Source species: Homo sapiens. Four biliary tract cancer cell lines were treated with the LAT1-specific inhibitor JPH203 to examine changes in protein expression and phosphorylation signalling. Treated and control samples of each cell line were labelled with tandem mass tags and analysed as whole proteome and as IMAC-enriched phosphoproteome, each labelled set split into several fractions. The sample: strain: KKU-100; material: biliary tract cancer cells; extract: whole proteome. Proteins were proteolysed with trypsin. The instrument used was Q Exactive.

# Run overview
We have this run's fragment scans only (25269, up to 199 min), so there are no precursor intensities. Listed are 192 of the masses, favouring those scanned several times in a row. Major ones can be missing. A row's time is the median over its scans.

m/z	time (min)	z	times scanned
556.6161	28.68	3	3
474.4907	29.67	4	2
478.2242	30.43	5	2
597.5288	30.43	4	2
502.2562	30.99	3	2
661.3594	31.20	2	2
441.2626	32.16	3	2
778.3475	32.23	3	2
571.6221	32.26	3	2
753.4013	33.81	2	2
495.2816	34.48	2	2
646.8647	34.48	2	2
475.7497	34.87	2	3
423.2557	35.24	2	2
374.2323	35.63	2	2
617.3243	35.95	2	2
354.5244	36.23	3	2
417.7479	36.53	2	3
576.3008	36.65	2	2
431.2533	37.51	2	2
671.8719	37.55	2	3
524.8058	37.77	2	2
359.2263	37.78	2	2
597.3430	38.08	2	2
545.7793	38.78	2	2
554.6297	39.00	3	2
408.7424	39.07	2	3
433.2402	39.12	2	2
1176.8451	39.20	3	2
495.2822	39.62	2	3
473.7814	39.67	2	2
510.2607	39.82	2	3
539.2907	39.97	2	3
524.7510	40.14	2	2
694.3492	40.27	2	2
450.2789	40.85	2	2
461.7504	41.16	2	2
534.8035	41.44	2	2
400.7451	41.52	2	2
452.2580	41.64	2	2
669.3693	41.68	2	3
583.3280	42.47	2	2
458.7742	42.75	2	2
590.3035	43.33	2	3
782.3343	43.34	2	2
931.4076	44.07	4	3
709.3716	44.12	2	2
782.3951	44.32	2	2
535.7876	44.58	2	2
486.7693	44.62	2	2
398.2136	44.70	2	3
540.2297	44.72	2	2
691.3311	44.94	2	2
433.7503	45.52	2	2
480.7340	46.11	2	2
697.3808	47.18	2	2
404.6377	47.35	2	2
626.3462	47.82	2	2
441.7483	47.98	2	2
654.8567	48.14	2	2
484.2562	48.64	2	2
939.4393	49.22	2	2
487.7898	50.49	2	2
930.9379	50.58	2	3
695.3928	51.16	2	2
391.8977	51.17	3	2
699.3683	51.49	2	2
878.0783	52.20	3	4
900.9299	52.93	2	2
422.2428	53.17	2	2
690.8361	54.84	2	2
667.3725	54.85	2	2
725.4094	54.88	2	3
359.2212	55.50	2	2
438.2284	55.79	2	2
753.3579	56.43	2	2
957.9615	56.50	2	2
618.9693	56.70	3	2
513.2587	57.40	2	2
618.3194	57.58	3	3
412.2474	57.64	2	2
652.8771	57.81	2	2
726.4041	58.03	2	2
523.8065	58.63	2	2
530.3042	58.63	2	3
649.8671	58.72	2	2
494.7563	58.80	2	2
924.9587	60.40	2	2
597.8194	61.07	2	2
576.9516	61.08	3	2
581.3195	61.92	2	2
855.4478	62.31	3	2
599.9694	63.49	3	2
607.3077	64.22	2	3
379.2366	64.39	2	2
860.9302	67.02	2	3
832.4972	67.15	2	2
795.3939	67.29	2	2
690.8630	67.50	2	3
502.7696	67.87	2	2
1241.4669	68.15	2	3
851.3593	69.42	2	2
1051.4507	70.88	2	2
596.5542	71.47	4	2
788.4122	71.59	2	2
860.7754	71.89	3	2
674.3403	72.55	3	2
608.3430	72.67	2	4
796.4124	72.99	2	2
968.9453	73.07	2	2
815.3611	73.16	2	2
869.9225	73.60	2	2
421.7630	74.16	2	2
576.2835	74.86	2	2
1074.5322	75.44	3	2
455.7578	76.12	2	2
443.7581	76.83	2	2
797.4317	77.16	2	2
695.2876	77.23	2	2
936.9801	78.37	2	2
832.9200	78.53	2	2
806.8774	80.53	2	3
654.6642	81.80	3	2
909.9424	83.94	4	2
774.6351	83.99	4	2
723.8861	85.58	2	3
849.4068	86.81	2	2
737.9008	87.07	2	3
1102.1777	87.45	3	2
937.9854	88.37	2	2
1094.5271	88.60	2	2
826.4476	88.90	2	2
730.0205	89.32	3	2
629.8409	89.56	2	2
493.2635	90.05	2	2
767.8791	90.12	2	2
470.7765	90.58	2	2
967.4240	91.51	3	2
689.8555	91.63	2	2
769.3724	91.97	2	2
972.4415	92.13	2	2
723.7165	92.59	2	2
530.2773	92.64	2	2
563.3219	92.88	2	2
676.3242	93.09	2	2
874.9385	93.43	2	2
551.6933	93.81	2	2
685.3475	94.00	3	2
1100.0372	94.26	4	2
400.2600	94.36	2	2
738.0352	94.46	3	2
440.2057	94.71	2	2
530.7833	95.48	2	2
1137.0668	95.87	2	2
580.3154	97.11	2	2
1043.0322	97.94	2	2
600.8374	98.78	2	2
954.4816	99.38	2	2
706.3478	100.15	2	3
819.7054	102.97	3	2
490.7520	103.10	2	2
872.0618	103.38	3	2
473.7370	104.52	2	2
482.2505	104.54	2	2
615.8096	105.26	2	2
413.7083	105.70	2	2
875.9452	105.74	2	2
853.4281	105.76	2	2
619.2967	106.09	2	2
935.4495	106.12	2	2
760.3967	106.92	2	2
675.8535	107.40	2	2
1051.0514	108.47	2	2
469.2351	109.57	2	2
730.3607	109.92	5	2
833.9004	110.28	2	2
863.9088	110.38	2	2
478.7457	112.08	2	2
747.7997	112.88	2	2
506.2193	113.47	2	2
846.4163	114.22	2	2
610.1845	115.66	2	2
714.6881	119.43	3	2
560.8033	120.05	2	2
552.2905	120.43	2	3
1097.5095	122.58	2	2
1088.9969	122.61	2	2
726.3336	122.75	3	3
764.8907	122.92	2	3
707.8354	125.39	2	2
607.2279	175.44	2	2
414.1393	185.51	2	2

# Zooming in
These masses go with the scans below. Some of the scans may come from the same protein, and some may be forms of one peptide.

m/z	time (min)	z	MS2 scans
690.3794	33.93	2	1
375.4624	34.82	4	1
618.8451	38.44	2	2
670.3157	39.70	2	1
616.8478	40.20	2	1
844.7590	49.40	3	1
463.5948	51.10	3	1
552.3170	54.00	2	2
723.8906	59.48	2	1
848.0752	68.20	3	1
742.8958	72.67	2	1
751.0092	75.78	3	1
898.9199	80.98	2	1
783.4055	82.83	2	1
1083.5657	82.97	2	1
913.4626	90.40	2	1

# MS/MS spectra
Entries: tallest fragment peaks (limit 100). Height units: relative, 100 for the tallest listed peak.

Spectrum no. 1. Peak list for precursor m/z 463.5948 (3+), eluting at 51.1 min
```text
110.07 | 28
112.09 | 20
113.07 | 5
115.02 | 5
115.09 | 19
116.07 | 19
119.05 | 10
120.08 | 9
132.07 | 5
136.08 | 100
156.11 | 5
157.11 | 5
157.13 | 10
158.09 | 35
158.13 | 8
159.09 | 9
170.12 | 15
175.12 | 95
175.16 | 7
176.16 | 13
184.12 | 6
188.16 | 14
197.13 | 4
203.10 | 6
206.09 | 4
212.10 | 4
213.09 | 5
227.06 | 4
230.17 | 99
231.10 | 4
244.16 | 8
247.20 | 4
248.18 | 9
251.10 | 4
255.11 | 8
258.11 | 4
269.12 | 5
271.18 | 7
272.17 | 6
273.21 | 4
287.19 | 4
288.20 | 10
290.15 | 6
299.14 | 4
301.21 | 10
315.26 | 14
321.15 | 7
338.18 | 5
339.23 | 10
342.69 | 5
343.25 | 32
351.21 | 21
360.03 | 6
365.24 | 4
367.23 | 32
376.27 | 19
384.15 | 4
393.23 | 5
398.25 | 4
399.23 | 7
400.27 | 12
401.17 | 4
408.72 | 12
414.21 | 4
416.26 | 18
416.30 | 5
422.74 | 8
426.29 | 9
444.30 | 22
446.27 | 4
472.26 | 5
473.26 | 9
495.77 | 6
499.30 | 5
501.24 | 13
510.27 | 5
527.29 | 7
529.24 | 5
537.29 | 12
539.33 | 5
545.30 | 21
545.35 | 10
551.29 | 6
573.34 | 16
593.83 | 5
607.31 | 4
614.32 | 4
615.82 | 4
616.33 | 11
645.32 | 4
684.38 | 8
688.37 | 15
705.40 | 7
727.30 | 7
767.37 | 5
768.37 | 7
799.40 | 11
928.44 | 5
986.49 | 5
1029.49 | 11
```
Peptide call: [+229.1629]-LTEDREQIR
Reliability: 0.99
Peak assignments: whole tag = 230.17 | y1 = 175.12 | y1-NH3 = 158.09 | b1 = 343.25 | b2 = 444.30 | y5(2+) = 351.21 | y4 = 545.30 | imm R-NH3 = 112.09 | y3 = 416.26 | b3 = 573.34 | b4 = 688.37 | a1 = 315.26 | y6(2+) = 408.72 | y6-NH3 = 799.40 | y8-NH3 = 1029.49 | a3 = 545.35 | y2 = 288.20 | b2-H2O = 426.29 | b5(2+) = 422.74 | y5-NH3 = 684.38 | y3-NH3 = 399.23 | y4-H2O = 527.29 | y2-NH3 = 271.18 | b7(2+) = 551.29 | y7-NH3 = 928.44 | internal DREQ = 529.24 | a2 = 416.30 | y5-NH3(2+) = 342.69 | y1-H2O = 157.11 | y3-H2O = 398.25 | internal REQ = 414.21 | internal EDR = 401.17

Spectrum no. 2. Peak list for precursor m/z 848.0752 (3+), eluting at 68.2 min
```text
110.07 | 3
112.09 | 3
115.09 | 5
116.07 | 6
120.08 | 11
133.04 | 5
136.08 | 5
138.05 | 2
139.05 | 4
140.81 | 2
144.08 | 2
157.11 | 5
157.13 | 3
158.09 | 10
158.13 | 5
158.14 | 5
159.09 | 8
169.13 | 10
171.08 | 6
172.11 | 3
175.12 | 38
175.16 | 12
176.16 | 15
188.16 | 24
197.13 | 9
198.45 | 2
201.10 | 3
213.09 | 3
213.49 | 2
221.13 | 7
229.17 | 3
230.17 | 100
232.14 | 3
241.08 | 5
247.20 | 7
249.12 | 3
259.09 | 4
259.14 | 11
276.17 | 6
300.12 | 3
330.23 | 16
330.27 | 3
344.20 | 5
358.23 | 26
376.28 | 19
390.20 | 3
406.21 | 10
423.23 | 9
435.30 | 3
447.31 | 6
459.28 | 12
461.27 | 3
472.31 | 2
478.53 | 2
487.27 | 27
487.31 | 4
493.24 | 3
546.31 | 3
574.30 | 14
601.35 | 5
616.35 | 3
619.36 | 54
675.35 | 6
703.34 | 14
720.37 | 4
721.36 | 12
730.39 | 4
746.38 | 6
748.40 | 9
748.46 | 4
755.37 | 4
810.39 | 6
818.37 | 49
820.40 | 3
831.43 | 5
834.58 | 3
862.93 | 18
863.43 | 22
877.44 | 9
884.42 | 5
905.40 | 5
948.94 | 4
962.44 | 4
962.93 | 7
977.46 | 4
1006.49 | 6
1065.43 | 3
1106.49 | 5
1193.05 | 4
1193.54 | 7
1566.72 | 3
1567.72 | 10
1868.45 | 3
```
Peptide call: [+229.1629]-QESEN[+0.9840]SC[+57.0215]NK[+229.1629]EEEPVFTR
Reliability: 0.99
Peak assignments: whole tag = 230.17 | y5 = 619.36 | b5 = 818.37 | y1 = 175.12 | b2 = 487.27 | b1 = 358.23 | y12(2+) 13C = 863.43 | y12(2+) = 862.93 | a1 = 330.23 | b4 = 703.34 | b3 = 574.30 | a2 = 459.28 | imm F = 120.08 | y2-NH3 = 259.14 | internal PV-CO = 169.13 | y3-NH3 = 406.21 | y1-NH3 = 158.09 | internal PV = 197.13 | y7 = 877.44 | y6 = 748.40 | y3 = 423.23 | internal FT-CO = 221.13 | b12(2+) 13C = 962.93 | y8 = 1006.49 | y2 = 276.17 | a4 = 675.35 | internal EE-H2O = 241.08 | internal PVF = 344.20 | y5-H2O = 601.35 | imm C(cam) = 133.04 | b6 = 905.40 | y1-H2O = 157.11 | internal K[+229.1629]E = 487.31 | y6-H2O = 730.39 | internal EE = 259.09 | b12(2+) = 962.44 | imm R-NH3 = 112.09 | a3 = 546.31 | b7 = 1065.43 | internal FT = 249.12 | internal K[+229.1629]EE = 616.35 | internal NK[+229.1629] = 472.31

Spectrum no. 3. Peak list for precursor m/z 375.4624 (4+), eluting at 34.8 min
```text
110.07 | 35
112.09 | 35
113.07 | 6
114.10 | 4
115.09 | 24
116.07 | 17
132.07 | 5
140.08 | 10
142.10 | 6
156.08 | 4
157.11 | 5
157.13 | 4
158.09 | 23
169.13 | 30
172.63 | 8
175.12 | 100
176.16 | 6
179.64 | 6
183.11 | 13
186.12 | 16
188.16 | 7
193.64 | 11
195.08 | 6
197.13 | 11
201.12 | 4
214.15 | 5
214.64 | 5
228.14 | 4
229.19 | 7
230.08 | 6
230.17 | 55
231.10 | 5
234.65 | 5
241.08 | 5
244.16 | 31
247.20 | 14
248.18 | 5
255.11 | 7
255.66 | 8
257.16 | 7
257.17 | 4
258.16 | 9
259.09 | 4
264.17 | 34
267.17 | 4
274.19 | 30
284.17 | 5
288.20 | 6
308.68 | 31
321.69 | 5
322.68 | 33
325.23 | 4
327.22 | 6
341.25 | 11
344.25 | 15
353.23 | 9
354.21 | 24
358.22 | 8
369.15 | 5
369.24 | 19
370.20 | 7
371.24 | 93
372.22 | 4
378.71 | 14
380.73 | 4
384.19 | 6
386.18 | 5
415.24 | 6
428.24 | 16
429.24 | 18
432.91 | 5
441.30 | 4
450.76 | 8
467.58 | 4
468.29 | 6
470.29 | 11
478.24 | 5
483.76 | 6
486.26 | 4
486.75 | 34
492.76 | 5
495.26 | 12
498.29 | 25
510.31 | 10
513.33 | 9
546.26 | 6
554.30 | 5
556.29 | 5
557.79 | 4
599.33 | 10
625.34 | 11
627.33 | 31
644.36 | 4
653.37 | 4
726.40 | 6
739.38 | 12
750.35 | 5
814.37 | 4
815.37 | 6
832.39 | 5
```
Peptide call: [+229.1629]-REEVNDRPVR
Reliability: 0.99
Peak assignments: y1 = 175.12 | y3 = 371.24 | whole tag = 230.17 | imm R-NH3 = 112.09 | y4(2+) = 264.17 | b6(2+) = 486.75 | b3(2+) = 322.68 | b3-NH3 = 627.33 | internal PV-CO = 169.13 | y2 = 274.19 | b2-NH3 = 498.29 | y3-NH3 = 354.21 | y1-NH3 = 158.09 | b5(2+) = 429.24 | y7(2+) = 428.24 | y3(2+) = 186.12 | y6(2+) = 378.71 | y6-NH3 = 739.38 | y5-NH3 = 625.34 | internal PV = 197.13 | b1(2+) = 193.64 | y4-NH3 = 510.31 | b2(2+) = 258.16 | y3-H2O = 353.23 | y4-NH3(2+) = 255.66 | y2-NH3 = 257.16 | y6-NH3(2+) = 370.20 | y8-H2O(2+) = 483.76 | internal ND = 230.08 | b4-NH3 = 726.40 | y1-H2O = 157.11 | internal NDR = 386.18 | y8(2+) = 492.76 | b6-NH3(2+) = 478.24 | y5(2+) = 321.69 | internal EE-H2O = 241.08 | internal EE-CO = 231.10 | b7-NH3(2+) = 556.29 | b3 = 644.36 | internal EE = 259.09 | b4(2+) = 372.22

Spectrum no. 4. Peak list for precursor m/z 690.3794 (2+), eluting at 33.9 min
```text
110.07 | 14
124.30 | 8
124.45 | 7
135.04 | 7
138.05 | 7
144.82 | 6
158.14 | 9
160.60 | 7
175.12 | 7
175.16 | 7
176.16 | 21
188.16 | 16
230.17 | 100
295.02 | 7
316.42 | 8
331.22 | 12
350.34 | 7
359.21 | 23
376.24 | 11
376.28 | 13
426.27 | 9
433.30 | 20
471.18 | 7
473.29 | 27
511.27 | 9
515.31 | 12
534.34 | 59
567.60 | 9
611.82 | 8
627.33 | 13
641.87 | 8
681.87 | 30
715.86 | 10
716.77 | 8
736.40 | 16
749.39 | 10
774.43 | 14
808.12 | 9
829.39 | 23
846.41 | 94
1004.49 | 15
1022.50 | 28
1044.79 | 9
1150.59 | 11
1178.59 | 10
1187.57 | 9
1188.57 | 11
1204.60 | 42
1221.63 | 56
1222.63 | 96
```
Peptide call: [+229.1629]-ERESDTGK[+229.1629]
Reliability: 0.99
Peak assignments: whole tag = 230.17 | b5 = 846.41 | y3 = 534.34 | precursor-NH3(2+) = 681.87 | b5-NH3 = 829.39 | b1 = 359.21 | y2 = 433.30 | y5 = 736.40 | b7 = 1004.49 | y1 = 376.28 | b3-NH3 = 627.33 | a1 = 331.22 | b2 = 515.31 | y7(2+) = 511.27

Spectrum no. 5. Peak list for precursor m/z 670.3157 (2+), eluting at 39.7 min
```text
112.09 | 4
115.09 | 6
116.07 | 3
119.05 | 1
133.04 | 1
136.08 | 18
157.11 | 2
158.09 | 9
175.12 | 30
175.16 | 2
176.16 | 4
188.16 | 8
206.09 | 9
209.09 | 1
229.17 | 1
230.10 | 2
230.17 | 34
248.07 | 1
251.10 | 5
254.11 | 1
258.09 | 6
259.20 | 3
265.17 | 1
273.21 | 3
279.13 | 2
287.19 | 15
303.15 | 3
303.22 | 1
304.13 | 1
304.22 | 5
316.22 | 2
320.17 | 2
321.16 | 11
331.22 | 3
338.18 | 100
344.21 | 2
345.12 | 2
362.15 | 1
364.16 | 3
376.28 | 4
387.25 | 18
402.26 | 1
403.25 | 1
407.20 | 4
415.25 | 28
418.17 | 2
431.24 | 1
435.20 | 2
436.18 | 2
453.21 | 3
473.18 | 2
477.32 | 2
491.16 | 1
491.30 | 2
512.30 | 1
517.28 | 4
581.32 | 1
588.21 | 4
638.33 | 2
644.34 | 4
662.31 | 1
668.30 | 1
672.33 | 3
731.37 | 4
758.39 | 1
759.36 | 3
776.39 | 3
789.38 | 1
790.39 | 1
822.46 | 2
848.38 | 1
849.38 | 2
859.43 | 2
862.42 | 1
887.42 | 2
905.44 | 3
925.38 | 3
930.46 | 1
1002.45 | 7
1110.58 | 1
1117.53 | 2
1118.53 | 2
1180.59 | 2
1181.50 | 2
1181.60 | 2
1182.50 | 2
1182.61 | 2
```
Peptide call: [+229.1629]-GQPC[+57.0215]SQN[+0.9840]YR
Reliability: 0.99
Peak assignments: y2 = 338.18 | whole tag = 230.17 | y1 = 175.12 | b2 = 415.25 | imm Y = 136.08 | a2 = 387.25 | b1 = 287.19 | y2-NH3 = 321.16 | y1-NH3 = 158.09 | b7 = 1002.45 | internal PC[+57.0215] = 258.09 | imm R-NH3 = 112.09 | a4 = 644.34 | internal PC[+57.0215]SQN[+0.9840] = 588.21 | a5 = 731.37 | y3 = 453.21 | b5 = 759.36 | a1 = 259.20 | b4 = 672.33 | y7 = 925.38 | y1-H2O = 157.11 | internal PC[+57.0215]-CO = 230.10 | a6 = 859.43 | y3-NH3 = 436.18 | y2-H2O = 320.17 | b6 = 887.42 | internal QPC[+57.0215]S = 473.18 | y3-H2O = 435.20 | internal PC[+57.0215]S = 345.12 | internal C[+57.0215]S = 248.07 | b3 = 512.30 | y5 = 668.30 | internal C[+57.0215]SQN[+0.9840] = 491.16 | imm C(cam) = 133.04

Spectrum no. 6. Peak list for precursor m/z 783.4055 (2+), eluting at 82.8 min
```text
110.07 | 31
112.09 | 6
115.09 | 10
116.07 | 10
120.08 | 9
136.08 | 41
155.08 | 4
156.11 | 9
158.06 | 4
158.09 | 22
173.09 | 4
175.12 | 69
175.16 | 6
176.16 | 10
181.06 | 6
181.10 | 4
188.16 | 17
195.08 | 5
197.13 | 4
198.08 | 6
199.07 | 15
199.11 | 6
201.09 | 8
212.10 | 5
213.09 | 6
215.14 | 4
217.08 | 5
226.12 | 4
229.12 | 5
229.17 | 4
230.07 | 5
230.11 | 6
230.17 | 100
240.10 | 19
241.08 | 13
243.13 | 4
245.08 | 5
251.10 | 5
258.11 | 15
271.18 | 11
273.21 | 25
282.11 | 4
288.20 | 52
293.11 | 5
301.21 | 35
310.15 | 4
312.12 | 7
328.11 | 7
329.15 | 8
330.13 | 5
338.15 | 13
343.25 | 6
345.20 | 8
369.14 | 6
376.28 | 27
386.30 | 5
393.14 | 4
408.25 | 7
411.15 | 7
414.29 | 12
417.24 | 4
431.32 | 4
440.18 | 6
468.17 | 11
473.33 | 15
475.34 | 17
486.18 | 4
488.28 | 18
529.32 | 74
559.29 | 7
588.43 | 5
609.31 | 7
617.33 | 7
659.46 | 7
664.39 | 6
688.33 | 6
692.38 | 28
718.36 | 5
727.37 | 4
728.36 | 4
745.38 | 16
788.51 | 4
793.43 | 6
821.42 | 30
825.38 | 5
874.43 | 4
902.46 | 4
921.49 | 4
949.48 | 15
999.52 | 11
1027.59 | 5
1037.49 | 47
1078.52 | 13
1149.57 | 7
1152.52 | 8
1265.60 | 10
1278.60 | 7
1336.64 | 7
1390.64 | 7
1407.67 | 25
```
Peptide call: [+229.1629]-ALDYEQEAELR
Reliability: 0.99
Peak assignments: whole tag = 230.17 | b3 = 529.32 | y1 = 175.12 | y2 = 288.20 | y8 = 1037.49 | imm Y = 136.08 | b1 = 301.21 | b5 = 821.42 | b4 = 692.38 | a1 = 273.21 | y1-NH3 = 158.09 | internal EQ-H2O = 240.10 | y4 = 488.28 | y6 = 745.38 | internal EQ = 258.11 | b6 = 949.48 | b7 = 1078.52 | b2 = 414.29 | y2-NH3 = 271.18 | y10 = 1265.60 | y9 = 1152.52 | internal QEA = 329.15 | internal EA = 201.09 | y5 = 617.33 | b9 = 1278.60 | internal EAE-H2O = 312.12 | b8 = 1149.57 | a4 = 664.39 | a5 = 793.43 | imm R-NH3 = 112.09 | internal EQ-CO = 230.11 | internal YE = 293.11 | internal LD = 229.12 | a2 = 386.30 | internal EAE = 330.13 | y6-H2O = 727.37 | internal EL = 243.13 | y6-NH3 = 728.36 | a6 = 921.49 | y3 = 417.24 | internal EA-CO = 173.09 | y7 = 874.43 | internal EL-CO = 215.14

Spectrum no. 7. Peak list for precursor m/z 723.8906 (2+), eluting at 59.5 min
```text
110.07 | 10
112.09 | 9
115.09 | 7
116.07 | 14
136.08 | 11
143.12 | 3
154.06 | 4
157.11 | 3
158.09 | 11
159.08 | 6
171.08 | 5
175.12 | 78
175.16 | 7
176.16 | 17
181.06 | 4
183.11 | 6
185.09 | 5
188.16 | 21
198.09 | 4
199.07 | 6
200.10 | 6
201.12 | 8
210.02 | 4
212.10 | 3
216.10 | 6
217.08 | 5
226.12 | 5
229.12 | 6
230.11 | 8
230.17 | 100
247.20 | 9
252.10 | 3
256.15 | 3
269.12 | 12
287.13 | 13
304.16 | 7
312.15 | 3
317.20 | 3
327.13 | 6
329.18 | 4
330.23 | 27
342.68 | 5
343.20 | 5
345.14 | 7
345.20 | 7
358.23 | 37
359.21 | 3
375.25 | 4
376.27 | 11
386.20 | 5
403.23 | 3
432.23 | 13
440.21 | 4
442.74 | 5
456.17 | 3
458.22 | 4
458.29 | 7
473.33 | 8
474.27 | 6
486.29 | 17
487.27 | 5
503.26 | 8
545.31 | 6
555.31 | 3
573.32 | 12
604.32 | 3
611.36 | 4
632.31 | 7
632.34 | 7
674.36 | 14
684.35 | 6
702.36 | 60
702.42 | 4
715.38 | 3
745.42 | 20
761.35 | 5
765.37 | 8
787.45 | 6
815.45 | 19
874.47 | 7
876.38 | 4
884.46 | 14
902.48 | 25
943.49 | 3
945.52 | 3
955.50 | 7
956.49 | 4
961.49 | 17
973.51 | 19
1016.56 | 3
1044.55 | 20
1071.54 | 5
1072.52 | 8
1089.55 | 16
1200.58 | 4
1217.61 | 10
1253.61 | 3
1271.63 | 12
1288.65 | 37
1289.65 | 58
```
Peptide call: [+229.1629]-QQSEISAAVER
Reliability: 0.99
Peak assignments: whole tag = 230.17 | y1 = 175.12 | b4 = 702.36 | b1 = 358.23 | a1 = 330.23 | b6 = 902.48 | y7 = 745.42 | b8 = 1044.55 | b5 = 815.45 | b7 = 973.51 | b2 = 486.29 | y9 = 961.49 | y10 = 1089.55 | b6-H2O = 884.46 | a4 = 674.36 | y2-NH3 = 287.13 | b3 = 573.32 | y1-NH3 = 158.09 | imm R-NH3 = 112.09 | internal IS = 201.12 | internal SAA = 230.11 | y10-NH3 = 1072.52 | y8 = 874.47 | a2 = 458.29 | b7-H2O = 955.50 | y6 = 632.34 | y2 = 304.16 | internal QSE = 345.14 | internal VE = 229.12 | a5 = 787.45 | y5 = 545.31 | internal QSE-H2O = 327.13 | internal IS-H2O = 183.11 | b4-H2O = 684.35 | y4 = 474.27 | internal QS = 216.10 | internal SE-H2O = 199.07 | internal SA = 159.08 | internal SE = 217.08 | y10-H2O = 1071.54 | internal ISAA = 343.20 | y3-NH3 = 386.20 | internal SAAV = 329.18 | internal QS-H2O = 198.09 | b7-NH3 = 956.49 | internal QSEI = 458.22 | y3 = 403.23 | a7 = 945.52 | b3-H2O = 555.31 | precursor-NH3(2+) = 715.38 | y9-H2O = 943.49 | y1-H2O = 157.11 | internal SAA-H2O = 212.10

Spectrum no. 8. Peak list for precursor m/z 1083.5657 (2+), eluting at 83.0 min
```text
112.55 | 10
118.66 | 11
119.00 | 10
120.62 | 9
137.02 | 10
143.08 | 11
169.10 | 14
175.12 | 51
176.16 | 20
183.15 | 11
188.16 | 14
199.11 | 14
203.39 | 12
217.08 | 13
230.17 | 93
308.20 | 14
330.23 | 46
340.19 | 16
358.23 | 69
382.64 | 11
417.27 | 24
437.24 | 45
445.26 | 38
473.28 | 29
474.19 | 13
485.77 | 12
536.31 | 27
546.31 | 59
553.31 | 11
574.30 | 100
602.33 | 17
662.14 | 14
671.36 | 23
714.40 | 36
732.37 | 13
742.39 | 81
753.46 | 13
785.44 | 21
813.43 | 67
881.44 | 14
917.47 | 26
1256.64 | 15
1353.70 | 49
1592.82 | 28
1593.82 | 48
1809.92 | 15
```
Peptide call: [+229.1629]-QSEPAAPPLEVSEEQVAR
Reliability: 0.99
Peak assignments: b3 = 574.30 | whole tag = 230.17 | b5 = 742.39 | b1 = 358.23 | b6 = 813.43 | a3 = 546.31 | y1 = 175.12 | y12 = 1353.70 | y15 13C = 1593.82 | a1 = 330.23 | internal PPLE = 437.24 | b2 = 445.26 | a5 = 714.40 | y4 = 473.28 | y15 = 1592.82 | internal PPLEV = 536.31 | y8 = 917.47 | a2 = 417.27 | b4 = 671.36 | a6 = 785.44 | y5 = 602.33 | internal PLE = 340.19 | y11 = 1256.64 | internal PA = 169.10 | internal PPL = 308.20 | internal SE = 217.08 | internal SEEQ = 474.19 | internal AA = 143.08

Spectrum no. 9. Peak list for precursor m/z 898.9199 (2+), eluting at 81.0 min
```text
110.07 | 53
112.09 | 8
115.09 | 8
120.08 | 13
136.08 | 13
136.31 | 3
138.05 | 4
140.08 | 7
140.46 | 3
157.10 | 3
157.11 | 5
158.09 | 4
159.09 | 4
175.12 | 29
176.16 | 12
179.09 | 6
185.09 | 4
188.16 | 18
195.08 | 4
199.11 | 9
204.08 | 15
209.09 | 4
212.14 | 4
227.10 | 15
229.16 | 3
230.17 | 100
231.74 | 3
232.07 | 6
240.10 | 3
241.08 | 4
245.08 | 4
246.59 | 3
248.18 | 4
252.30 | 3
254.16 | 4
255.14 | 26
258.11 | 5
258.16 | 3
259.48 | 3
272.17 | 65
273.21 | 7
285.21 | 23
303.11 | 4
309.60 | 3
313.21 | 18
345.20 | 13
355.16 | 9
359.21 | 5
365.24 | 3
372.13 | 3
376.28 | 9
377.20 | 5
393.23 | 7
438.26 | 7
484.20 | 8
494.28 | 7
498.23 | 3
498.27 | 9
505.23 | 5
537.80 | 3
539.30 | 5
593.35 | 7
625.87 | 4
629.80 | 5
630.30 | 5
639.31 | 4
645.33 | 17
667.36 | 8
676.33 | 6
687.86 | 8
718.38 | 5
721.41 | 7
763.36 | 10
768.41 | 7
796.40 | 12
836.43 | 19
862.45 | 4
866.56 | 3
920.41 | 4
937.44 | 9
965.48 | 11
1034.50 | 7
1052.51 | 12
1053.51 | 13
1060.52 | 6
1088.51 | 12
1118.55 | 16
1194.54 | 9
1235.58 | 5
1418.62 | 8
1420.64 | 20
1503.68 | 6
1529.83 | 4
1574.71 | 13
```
Peptide call: [+229.1629]-M[+15.9949]PEQEYEFPEPR
Reliability: 0.99
Peak assignments: whole tag = 230.17 | y2 = 272.17 | y1 = 175.12 | y2-NH3 = 255.14 | y11 = 1420.64 | y5 = 645.33 | imm Y = 136.08 | imm F = 120.08 | b7-CH4SO = 1088.51 | b5-CH4SO = 796.40 | y7 = 937.44 | y4 = 498.27 | y9 = 1194.54 | internal PEQ = 355.16 | b4-CH4SO = 667.36 | imm R-NH3 = 112.09 | internal PEQE = 484.20 | b8-CH4SO = 1235.58 | b3-CH4SO = 539.30 | y1-H2O = 157.11 | b1 = 377.20 | y7-NH3 = 920.41 | y1-NH3 = 158.09 | y2-H2O = 254.16

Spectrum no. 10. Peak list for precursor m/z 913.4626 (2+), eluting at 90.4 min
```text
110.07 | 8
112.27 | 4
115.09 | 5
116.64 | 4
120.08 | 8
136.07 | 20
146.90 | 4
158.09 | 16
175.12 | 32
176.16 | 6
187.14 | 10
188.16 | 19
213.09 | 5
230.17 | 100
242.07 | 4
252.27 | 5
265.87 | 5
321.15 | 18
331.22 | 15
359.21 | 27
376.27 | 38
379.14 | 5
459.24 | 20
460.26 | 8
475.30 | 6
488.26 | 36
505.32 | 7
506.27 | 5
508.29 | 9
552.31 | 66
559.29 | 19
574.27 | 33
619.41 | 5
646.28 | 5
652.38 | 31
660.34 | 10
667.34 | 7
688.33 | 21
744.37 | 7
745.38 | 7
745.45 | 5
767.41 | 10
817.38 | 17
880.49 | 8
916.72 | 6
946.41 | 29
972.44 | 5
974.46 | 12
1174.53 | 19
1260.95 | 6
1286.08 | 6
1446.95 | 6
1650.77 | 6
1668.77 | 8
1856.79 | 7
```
Peptide call: [+229.1629]-EEAEEEIDFEK[+229.1629]
Reliability: 0.99
Peak assignments: whole tag = 230.17 | y1 = 376.27 | b2 = 488.26 | y3 = 652.38 | b6 = 946.41 | b1 = 359.21 | b4 = 688.33 | b3 = 559.29 | b8 = 1174.53 | b5 = 817.38 | a1 = 331.22 | a4 = 660.34 | y4 = 767.41 | y5 = 880.49 | a2 = 460.26 | imm F = 120.08 | y2 = 505.32

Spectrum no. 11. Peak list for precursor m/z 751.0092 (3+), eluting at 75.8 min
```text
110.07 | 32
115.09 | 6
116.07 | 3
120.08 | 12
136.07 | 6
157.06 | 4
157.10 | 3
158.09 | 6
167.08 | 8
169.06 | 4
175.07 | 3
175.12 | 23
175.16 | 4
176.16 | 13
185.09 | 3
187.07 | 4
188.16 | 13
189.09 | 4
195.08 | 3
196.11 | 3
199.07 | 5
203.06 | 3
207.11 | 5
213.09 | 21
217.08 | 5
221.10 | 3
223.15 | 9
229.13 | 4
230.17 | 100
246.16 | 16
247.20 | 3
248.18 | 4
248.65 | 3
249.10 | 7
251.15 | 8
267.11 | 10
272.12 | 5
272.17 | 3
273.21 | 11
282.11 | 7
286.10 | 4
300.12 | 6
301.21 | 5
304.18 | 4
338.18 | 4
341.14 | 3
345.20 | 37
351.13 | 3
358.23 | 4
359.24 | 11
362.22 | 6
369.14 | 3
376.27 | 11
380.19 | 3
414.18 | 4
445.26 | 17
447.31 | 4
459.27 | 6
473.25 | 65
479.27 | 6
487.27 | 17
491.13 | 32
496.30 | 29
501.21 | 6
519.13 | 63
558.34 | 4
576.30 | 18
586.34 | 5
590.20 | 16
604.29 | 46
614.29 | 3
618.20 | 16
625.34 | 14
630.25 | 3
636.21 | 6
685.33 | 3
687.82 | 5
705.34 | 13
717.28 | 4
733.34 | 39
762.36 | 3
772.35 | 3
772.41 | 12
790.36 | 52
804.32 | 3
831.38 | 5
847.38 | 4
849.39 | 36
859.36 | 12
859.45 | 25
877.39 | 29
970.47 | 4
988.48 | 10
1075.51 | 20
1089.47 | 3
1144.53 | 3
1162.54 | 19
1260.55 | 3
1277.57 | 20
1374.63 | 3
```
Peptide call: [+229.1629]-DQMEGSPN[+0.9840]SSESFEHIAR
Reliability: 0.99
Peak assignments: whole tag = 230.17 | b2 = 473.25 | b5 = 790.36 | b3 = 604.29 | b4 = 733.34 | b1 = 345.20 | a6 = 849.39 | imm H = 110.07 | y4 = 496.30 | b6 = 877.39 | y7 = 859.45 | y1 = 175.12 | internal PN[+0.9840] = 213.09 | y9 = 1075.51 | y11 = 1277.57 | y10 = 1162.54 | a3 = 576.30 | a2 = 445.26 | y2 = 246.16 | y5 = 625.34 | a4 = 705.34 | imm F = 120.08 | y6 = 772.41 | y3 = 359.24 | y8 = 988.48 | internal EH = 267.11 | internal HI-CO = 223.15 | internal HI = 251.15 | internal SP-H2O = 167.08 | internal EH-H2O = 249.10 | internal SPN[+0.9840]-H2O = 282.11 | y4-NH3 = 479.27 | internal SPN[+0.9840] = 300.12 | y1-NH3 = 158.09 | internal SFEH = 501.21 | internal SE = 217.08 | internal SE-H2O = 199.07 | y12(2+) = 687.82 | y8-H2O = 970.47 | y2-NH3 = 229.13 | internal SS-H2O = 157.06 | internal FEH = 414.18 | internal EG = 187.07 | internal EG-H2O = 169.06 | internal SE-CO = 189.09 | internal SS = 175.07 | internal EHI = 380.19 | internal SP = 185.09 | y11-NH3 = 1260.55 | b8 = 1089.47 | y12 = 1374.63 | y4(2+) = 248.65 | a5 = 762.36 | y10-H2O = 1144.53 | internal SP-CO = 157.10 | b5-H2O = 772.35 | internal N[+0.9840]S = 203.06

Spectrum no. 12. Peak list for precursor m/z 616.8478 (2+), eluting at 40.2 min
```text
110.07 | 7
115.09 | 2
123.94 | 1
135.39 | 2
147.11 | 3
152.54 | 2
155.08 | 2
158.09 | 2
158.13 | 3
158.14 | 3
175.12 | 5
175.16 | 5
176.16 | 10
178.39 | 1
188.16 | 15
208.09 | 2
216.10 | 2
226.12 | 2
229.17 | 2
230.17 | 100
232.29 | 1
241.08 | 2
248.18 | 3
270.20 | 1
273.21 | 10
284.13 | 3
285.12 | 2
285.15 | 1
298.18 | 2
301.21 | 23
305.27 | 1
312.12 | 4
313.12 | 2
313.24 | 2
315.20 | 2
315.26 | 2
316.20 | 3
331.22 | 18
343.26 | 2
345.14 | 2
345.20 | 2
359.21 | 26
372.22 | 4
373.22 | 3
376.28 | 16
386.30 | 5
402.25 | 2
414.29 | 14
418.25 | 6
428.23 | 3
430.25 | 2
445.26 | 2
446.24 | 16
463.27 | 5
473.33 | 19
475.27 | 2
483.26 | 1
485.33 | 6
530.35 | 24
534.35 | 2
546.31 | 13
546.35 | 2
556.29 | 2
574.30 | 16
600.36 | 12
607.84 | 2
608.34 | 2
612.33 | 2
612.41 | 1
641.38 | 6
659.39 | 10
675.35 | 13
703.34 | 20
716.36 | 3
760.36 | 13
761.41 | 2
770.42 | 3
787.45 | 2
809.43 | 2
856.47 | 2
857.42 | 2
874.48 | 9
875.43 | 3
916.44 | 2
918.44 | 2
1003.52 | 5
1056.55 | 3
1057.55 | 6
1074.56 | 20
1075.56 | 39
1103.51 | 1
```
Peptide call: [+229.1629]-ESQEGPK[+229.1629]
Reliability: 0.99
Peak assignments: whole tag = 230.17 | b1 = 359.21 | y3 = 530.35 | b4 = 703.34 | y2 = 473.33 | a1 = 331.22 | y1 = 376.28 | b3 = 574.30 | b2 = 446.24 | b5 = 760.36 | a3 = 546.31 | a4 = 675.35 | y4 = 659.39 | y6 = 874.48 | y4-H2O = 641.38 | a2 = 418.25 | y5-NH3 = 770.42 | b2-H2O = 428.23 | internal EGP = 284.13 | precursor-NH3(2+) = 608.34 | b3-H2O = 556.29 | y5 = 787.45 | y6-H2O = 856.47 | internal SQE = 345.14 | b6 = 857.42 | precursor-H2O(2+) = 607.84

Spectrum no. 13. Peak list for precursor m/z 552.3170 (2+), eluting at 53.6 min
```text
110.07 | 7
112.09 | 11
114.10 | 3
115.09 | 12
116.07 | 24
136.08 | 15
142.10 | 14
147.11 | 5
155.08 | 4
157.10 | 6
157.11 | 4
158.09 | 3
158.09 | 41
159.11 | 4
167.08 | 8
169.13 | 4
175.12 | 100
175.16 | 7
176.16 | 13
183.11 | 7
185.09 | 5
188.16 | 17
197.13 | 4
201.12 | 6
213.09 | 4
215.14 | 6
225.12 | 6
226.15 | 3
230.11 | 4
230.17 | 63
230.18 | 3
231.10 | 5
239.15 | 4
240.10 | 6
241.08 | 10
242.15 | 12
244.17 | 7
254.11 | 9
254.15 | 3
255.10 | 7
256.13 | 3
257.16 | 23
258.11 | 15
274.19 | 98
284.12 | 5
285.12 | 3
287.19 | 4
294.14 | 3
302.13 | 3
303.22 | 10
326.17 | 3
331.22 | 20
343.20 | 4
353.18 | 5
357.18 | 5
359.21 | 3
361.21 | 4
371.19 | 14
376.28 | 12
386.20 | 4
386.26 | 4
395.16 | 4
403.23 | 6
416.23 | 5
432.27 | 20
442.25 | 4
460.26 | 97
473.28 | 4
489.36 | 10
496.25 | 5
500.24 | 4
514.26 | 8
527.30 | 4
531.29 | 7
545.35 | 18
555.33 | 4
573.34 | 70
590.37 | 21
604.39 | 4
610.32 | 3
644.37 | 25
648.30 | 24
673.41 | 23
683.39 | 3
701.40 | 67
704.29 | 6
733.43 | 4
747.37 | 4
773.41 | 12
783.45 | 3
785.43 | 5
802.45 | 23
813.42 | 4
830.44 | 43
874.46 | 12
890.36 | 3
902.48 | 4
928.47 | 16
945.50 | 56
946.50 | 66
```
Peptide call: [+229.1629]-TELQEVR
Reliability: 0.98
Peak assignments: y1 = 175.12 | y2 = 274.19 | b2 = 460.26 | b3 = 573.34 | b4 = 701.40 | whole tag = 230.17 | b5 = 830.44 | y1-NH3 = 158.09 | y5 = 644.37 | a5 = 802.45 | y2-NH3 = 257.16 | a4 = 673.41 | a2 = 432.27 | b1 = 331.22 | a3 = 545.35 | internal QE = 258.11 | internal ELQ = 371.19 | internal LQ = 242.15 | y6 = 773.41 | imm R-NH3 = 112.09 | a1 = 303.22 | y4-NH3 = 514.26 | y4 = 531.29 | y3 = 403.23 | internal QE-H2O = 240.10 | internal QEV = 357.18 | internal ELQ-H2O = 353.18 | y1-H2O = 157.11 | b2-H2O = 442.25 | internal QE-CO = 230.11 | b3-H2O = 555.33 | b5-NH3 = 813.42 | internal ELQE = 500.24 | y3-NH3 = 386.20 | b4-H2O = 683.39

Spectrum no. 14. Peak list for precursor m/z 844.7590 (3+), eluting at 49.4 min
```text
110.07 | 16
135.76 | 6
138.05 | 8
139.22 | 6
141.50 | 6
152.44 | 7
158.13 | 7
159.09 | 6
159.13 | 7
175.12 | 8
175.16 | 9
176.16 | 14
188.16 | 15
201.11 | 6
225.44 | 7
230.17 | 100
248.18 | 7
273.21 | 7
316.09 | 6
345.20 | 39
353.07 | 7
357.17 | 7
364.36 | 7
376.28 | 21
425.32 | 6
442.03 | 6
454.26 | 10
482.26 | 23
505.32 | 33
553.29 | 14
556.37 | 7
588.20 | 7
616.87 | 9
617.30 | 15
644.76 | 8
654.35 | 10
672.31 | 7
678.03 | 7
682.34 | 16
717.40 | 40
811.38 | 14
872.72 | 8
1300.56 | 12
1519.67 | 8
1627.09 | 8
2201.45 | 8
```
Peptide call: [+229.1629]-DHAEEGTSEDGTK[+229.1629]PDEK[+229.1629]
Reliability: 0.99
Peak assignments: whole tag = 230.17 | y4 = 717.40 | b1 = 345.20 | y2 = 505.32 | b2 = 482.26 | y1 = 376.28 | imm H = 110.07 | b4 = 682.34 | b3 = 553.29 | b5 = 811.38 | b10 = 1300.56 | a2 = 454.26 | y7(2+) = 616.87 | internal TK[+229.1629]P = 556.37

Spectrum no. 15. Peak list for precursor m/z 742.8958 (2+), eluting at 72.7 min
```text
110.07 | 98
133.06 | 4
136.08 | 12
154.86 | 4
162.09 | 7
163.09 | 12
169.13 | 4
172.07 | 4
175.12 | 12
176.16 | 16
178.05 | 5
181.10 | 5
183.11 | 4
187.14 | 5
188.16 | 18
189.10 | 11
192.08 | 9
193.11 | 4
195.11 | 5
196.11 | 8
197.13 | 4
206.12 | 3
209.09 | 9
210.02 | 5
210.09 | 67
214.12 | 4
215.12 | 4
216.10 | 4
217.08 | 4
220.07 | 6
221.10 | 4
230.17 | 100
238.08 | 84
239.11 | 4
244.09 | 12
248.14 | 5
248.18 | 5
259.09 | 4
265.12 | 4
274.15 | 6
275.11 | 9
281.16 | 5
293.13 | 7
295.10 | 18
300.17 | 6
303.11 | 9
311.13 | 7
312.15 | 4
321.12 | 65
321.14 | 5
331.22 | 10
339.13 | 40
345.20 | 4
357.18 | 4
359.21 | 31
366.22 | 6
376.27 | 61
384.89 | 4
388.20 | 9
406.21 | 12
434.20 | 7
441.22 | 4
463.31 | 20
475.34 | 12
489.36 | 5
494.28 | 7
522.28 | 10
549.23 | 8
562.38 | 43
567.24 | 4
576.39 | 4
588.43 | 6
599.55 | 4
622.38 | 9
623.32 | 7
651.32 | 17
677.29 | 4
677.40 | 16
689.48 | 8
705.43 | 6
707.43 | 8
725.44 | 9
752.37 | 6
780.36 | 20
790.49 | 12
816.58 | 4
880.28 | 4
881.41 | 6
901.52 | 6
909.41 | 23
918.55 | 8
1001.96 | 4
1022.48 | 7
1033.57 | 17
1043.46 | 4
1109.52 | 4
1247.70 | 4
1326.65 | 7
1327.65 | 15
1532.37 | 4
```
Peptide call: [+229.1629]-EYEEEISK[+229.1629]
Reliability: 0.99
Peak assignments: whole tag = 230.17 | y1 = 376.27 | b1 = 359.21 | b5 = 909.41 | y2 = 463.31 | b4 = 780.36 | b3 = 651.32 | imm Y = 136.08 | a1 = 331.22 | b2 = 522.28 | a3 = 623.32 | b6 = 1022.48 | a2 = 494.28 | y4 = 705.43 | a4 = 752.37 | a5 = 881.41 | y3 = 576.39 | b7 = 1109.52

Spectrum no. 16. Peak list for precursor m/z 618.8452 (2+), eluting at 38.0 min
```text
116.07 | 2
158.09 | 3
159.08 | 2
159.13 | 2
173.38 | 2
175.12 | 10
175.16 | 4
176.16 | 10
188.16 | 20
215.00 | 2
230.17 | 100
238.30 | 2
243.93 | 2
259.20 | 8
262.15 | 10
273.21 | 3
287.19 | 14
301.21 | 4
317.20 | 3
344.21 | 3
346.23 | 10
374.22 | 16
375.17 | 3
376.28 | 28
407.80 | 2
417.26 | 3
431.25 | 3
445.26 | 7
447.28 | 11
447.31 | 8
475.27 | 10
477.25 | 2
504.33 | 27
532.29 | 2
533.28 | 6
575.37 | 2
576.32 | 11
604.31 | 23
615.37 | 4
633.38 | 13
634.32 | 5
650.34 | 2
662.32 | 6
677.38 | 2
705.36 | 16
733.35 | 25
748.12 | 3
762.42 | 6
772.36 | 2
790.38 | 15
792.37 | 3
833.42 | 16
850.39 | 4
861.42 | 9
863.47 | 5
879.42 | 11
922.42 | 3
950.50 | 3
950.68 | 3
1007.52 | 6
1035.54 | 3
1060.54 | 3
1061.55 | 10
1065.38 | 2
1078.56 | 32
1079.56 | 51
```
Peptide call: [+229.1629]-GSTEEGAK[+229.1629]
Reliability: 0.99
Peak assignments: whole tag = 230.17 | y1 = 376.28 | y3 = 504.33 | b5 = 733.35 | b4 = 604.31 | b2 = 374.22 | a5 = 705.36 | a7 = 833.42 | b6 = 790.38 | b1 = 287.19 | y4 = 633.38 | a3 = 447.28 | a4 = 576.32 | b3 = 475.27 | a2 = 346.23 | b7 = 861.42 | a1 = 259.20 | y2 = 447.31 | y5 = 762.42 | y6 = 863.47 | y4-H2O = 615.37 | y7 = 950.50

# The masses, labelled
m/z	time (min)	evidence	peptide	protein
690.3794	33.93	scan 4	[+229.1629]-ERESDTGK[+229.1629]	SMARCC1
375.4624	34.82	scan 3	[+229.1629]-REEVNDRPVR	PRRC2C
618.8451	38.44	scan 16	[+229.1629]-GSTEEGAK[+229.1629]	ANTXR1
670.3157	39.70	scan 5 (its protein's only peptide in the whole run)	[+229.1629]-GQPC[+57.0215]SQN[+0.9840]YR	PPA2 (rests on one peptide)
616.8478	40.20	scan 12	[+229.1629]-ESQEGPK[+229.1629]	GPATCH8
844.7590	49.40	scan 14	[+229.1629]-DHAEEGTSEDGTK[+229.1629]PDEK[+229.1629]	GPATCH8
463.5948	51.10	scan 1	[+229.1629]-LTEDREQIR	ANTXR1
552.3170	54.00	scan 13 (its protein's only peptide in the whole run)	[+229.1629]-TELQEVR	OPA3 (rests on one peptide)
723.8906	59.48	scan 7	[+229.1629]-QQSEISAAVER	PRRC2C
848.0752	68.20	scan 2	[+229.1629]-QESEN[+0.9840]SC[+57.0215]NK[+229.1629]EEEPVFTR	PRRC2C
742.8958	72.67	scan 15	[+229.1629]-EYEEEISK[+229.1629]	OGDH (or a close relative)
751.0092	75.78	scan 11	[+229.1629]-DQMEGSPN[+0.9840]SSESFEHIAR	PRRC2C
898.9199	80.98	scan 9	[+229.1629]-M[+15.9949]PEQEYEFPEPR	ANTXR1
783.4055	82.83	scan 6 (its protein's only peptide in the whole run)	[+229.1629]-ALDYEQEAELR	PCDHB14 (rests on one peptide)
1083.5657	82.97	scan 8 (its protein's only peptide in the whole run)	[+229.1629]-QSEPAAPPLEVSEEQVAR	UBAC2 (rests on one peptide)
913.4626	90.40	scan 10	[+229.1629]-EEAEEEIDFEK[+229.1629]	SKIC2

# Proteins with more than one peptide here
- Scans 1, 9 and 16: 3 peptides of Anthrax toxin receptor 1 (ANTXR1, Q9H6X2). These scans cover residues 95-103, 402-409 and 420-431 of its 564 residues.
- Scans 2, 3, 7 and 11: 4 peptides of Protein PRRC2C (PRRC2C, Q9Y520). These scans cover residues 451-461, 614-630, 774-791 and 1002-1011 of its 2896 residues.
- Scans 12 and 14: 2 peptides of G patch domain-containing protein 8 (GPATCH8, Q9UKJ3). These scans cover residues 321-337 and 525-531 of its 1502 residues.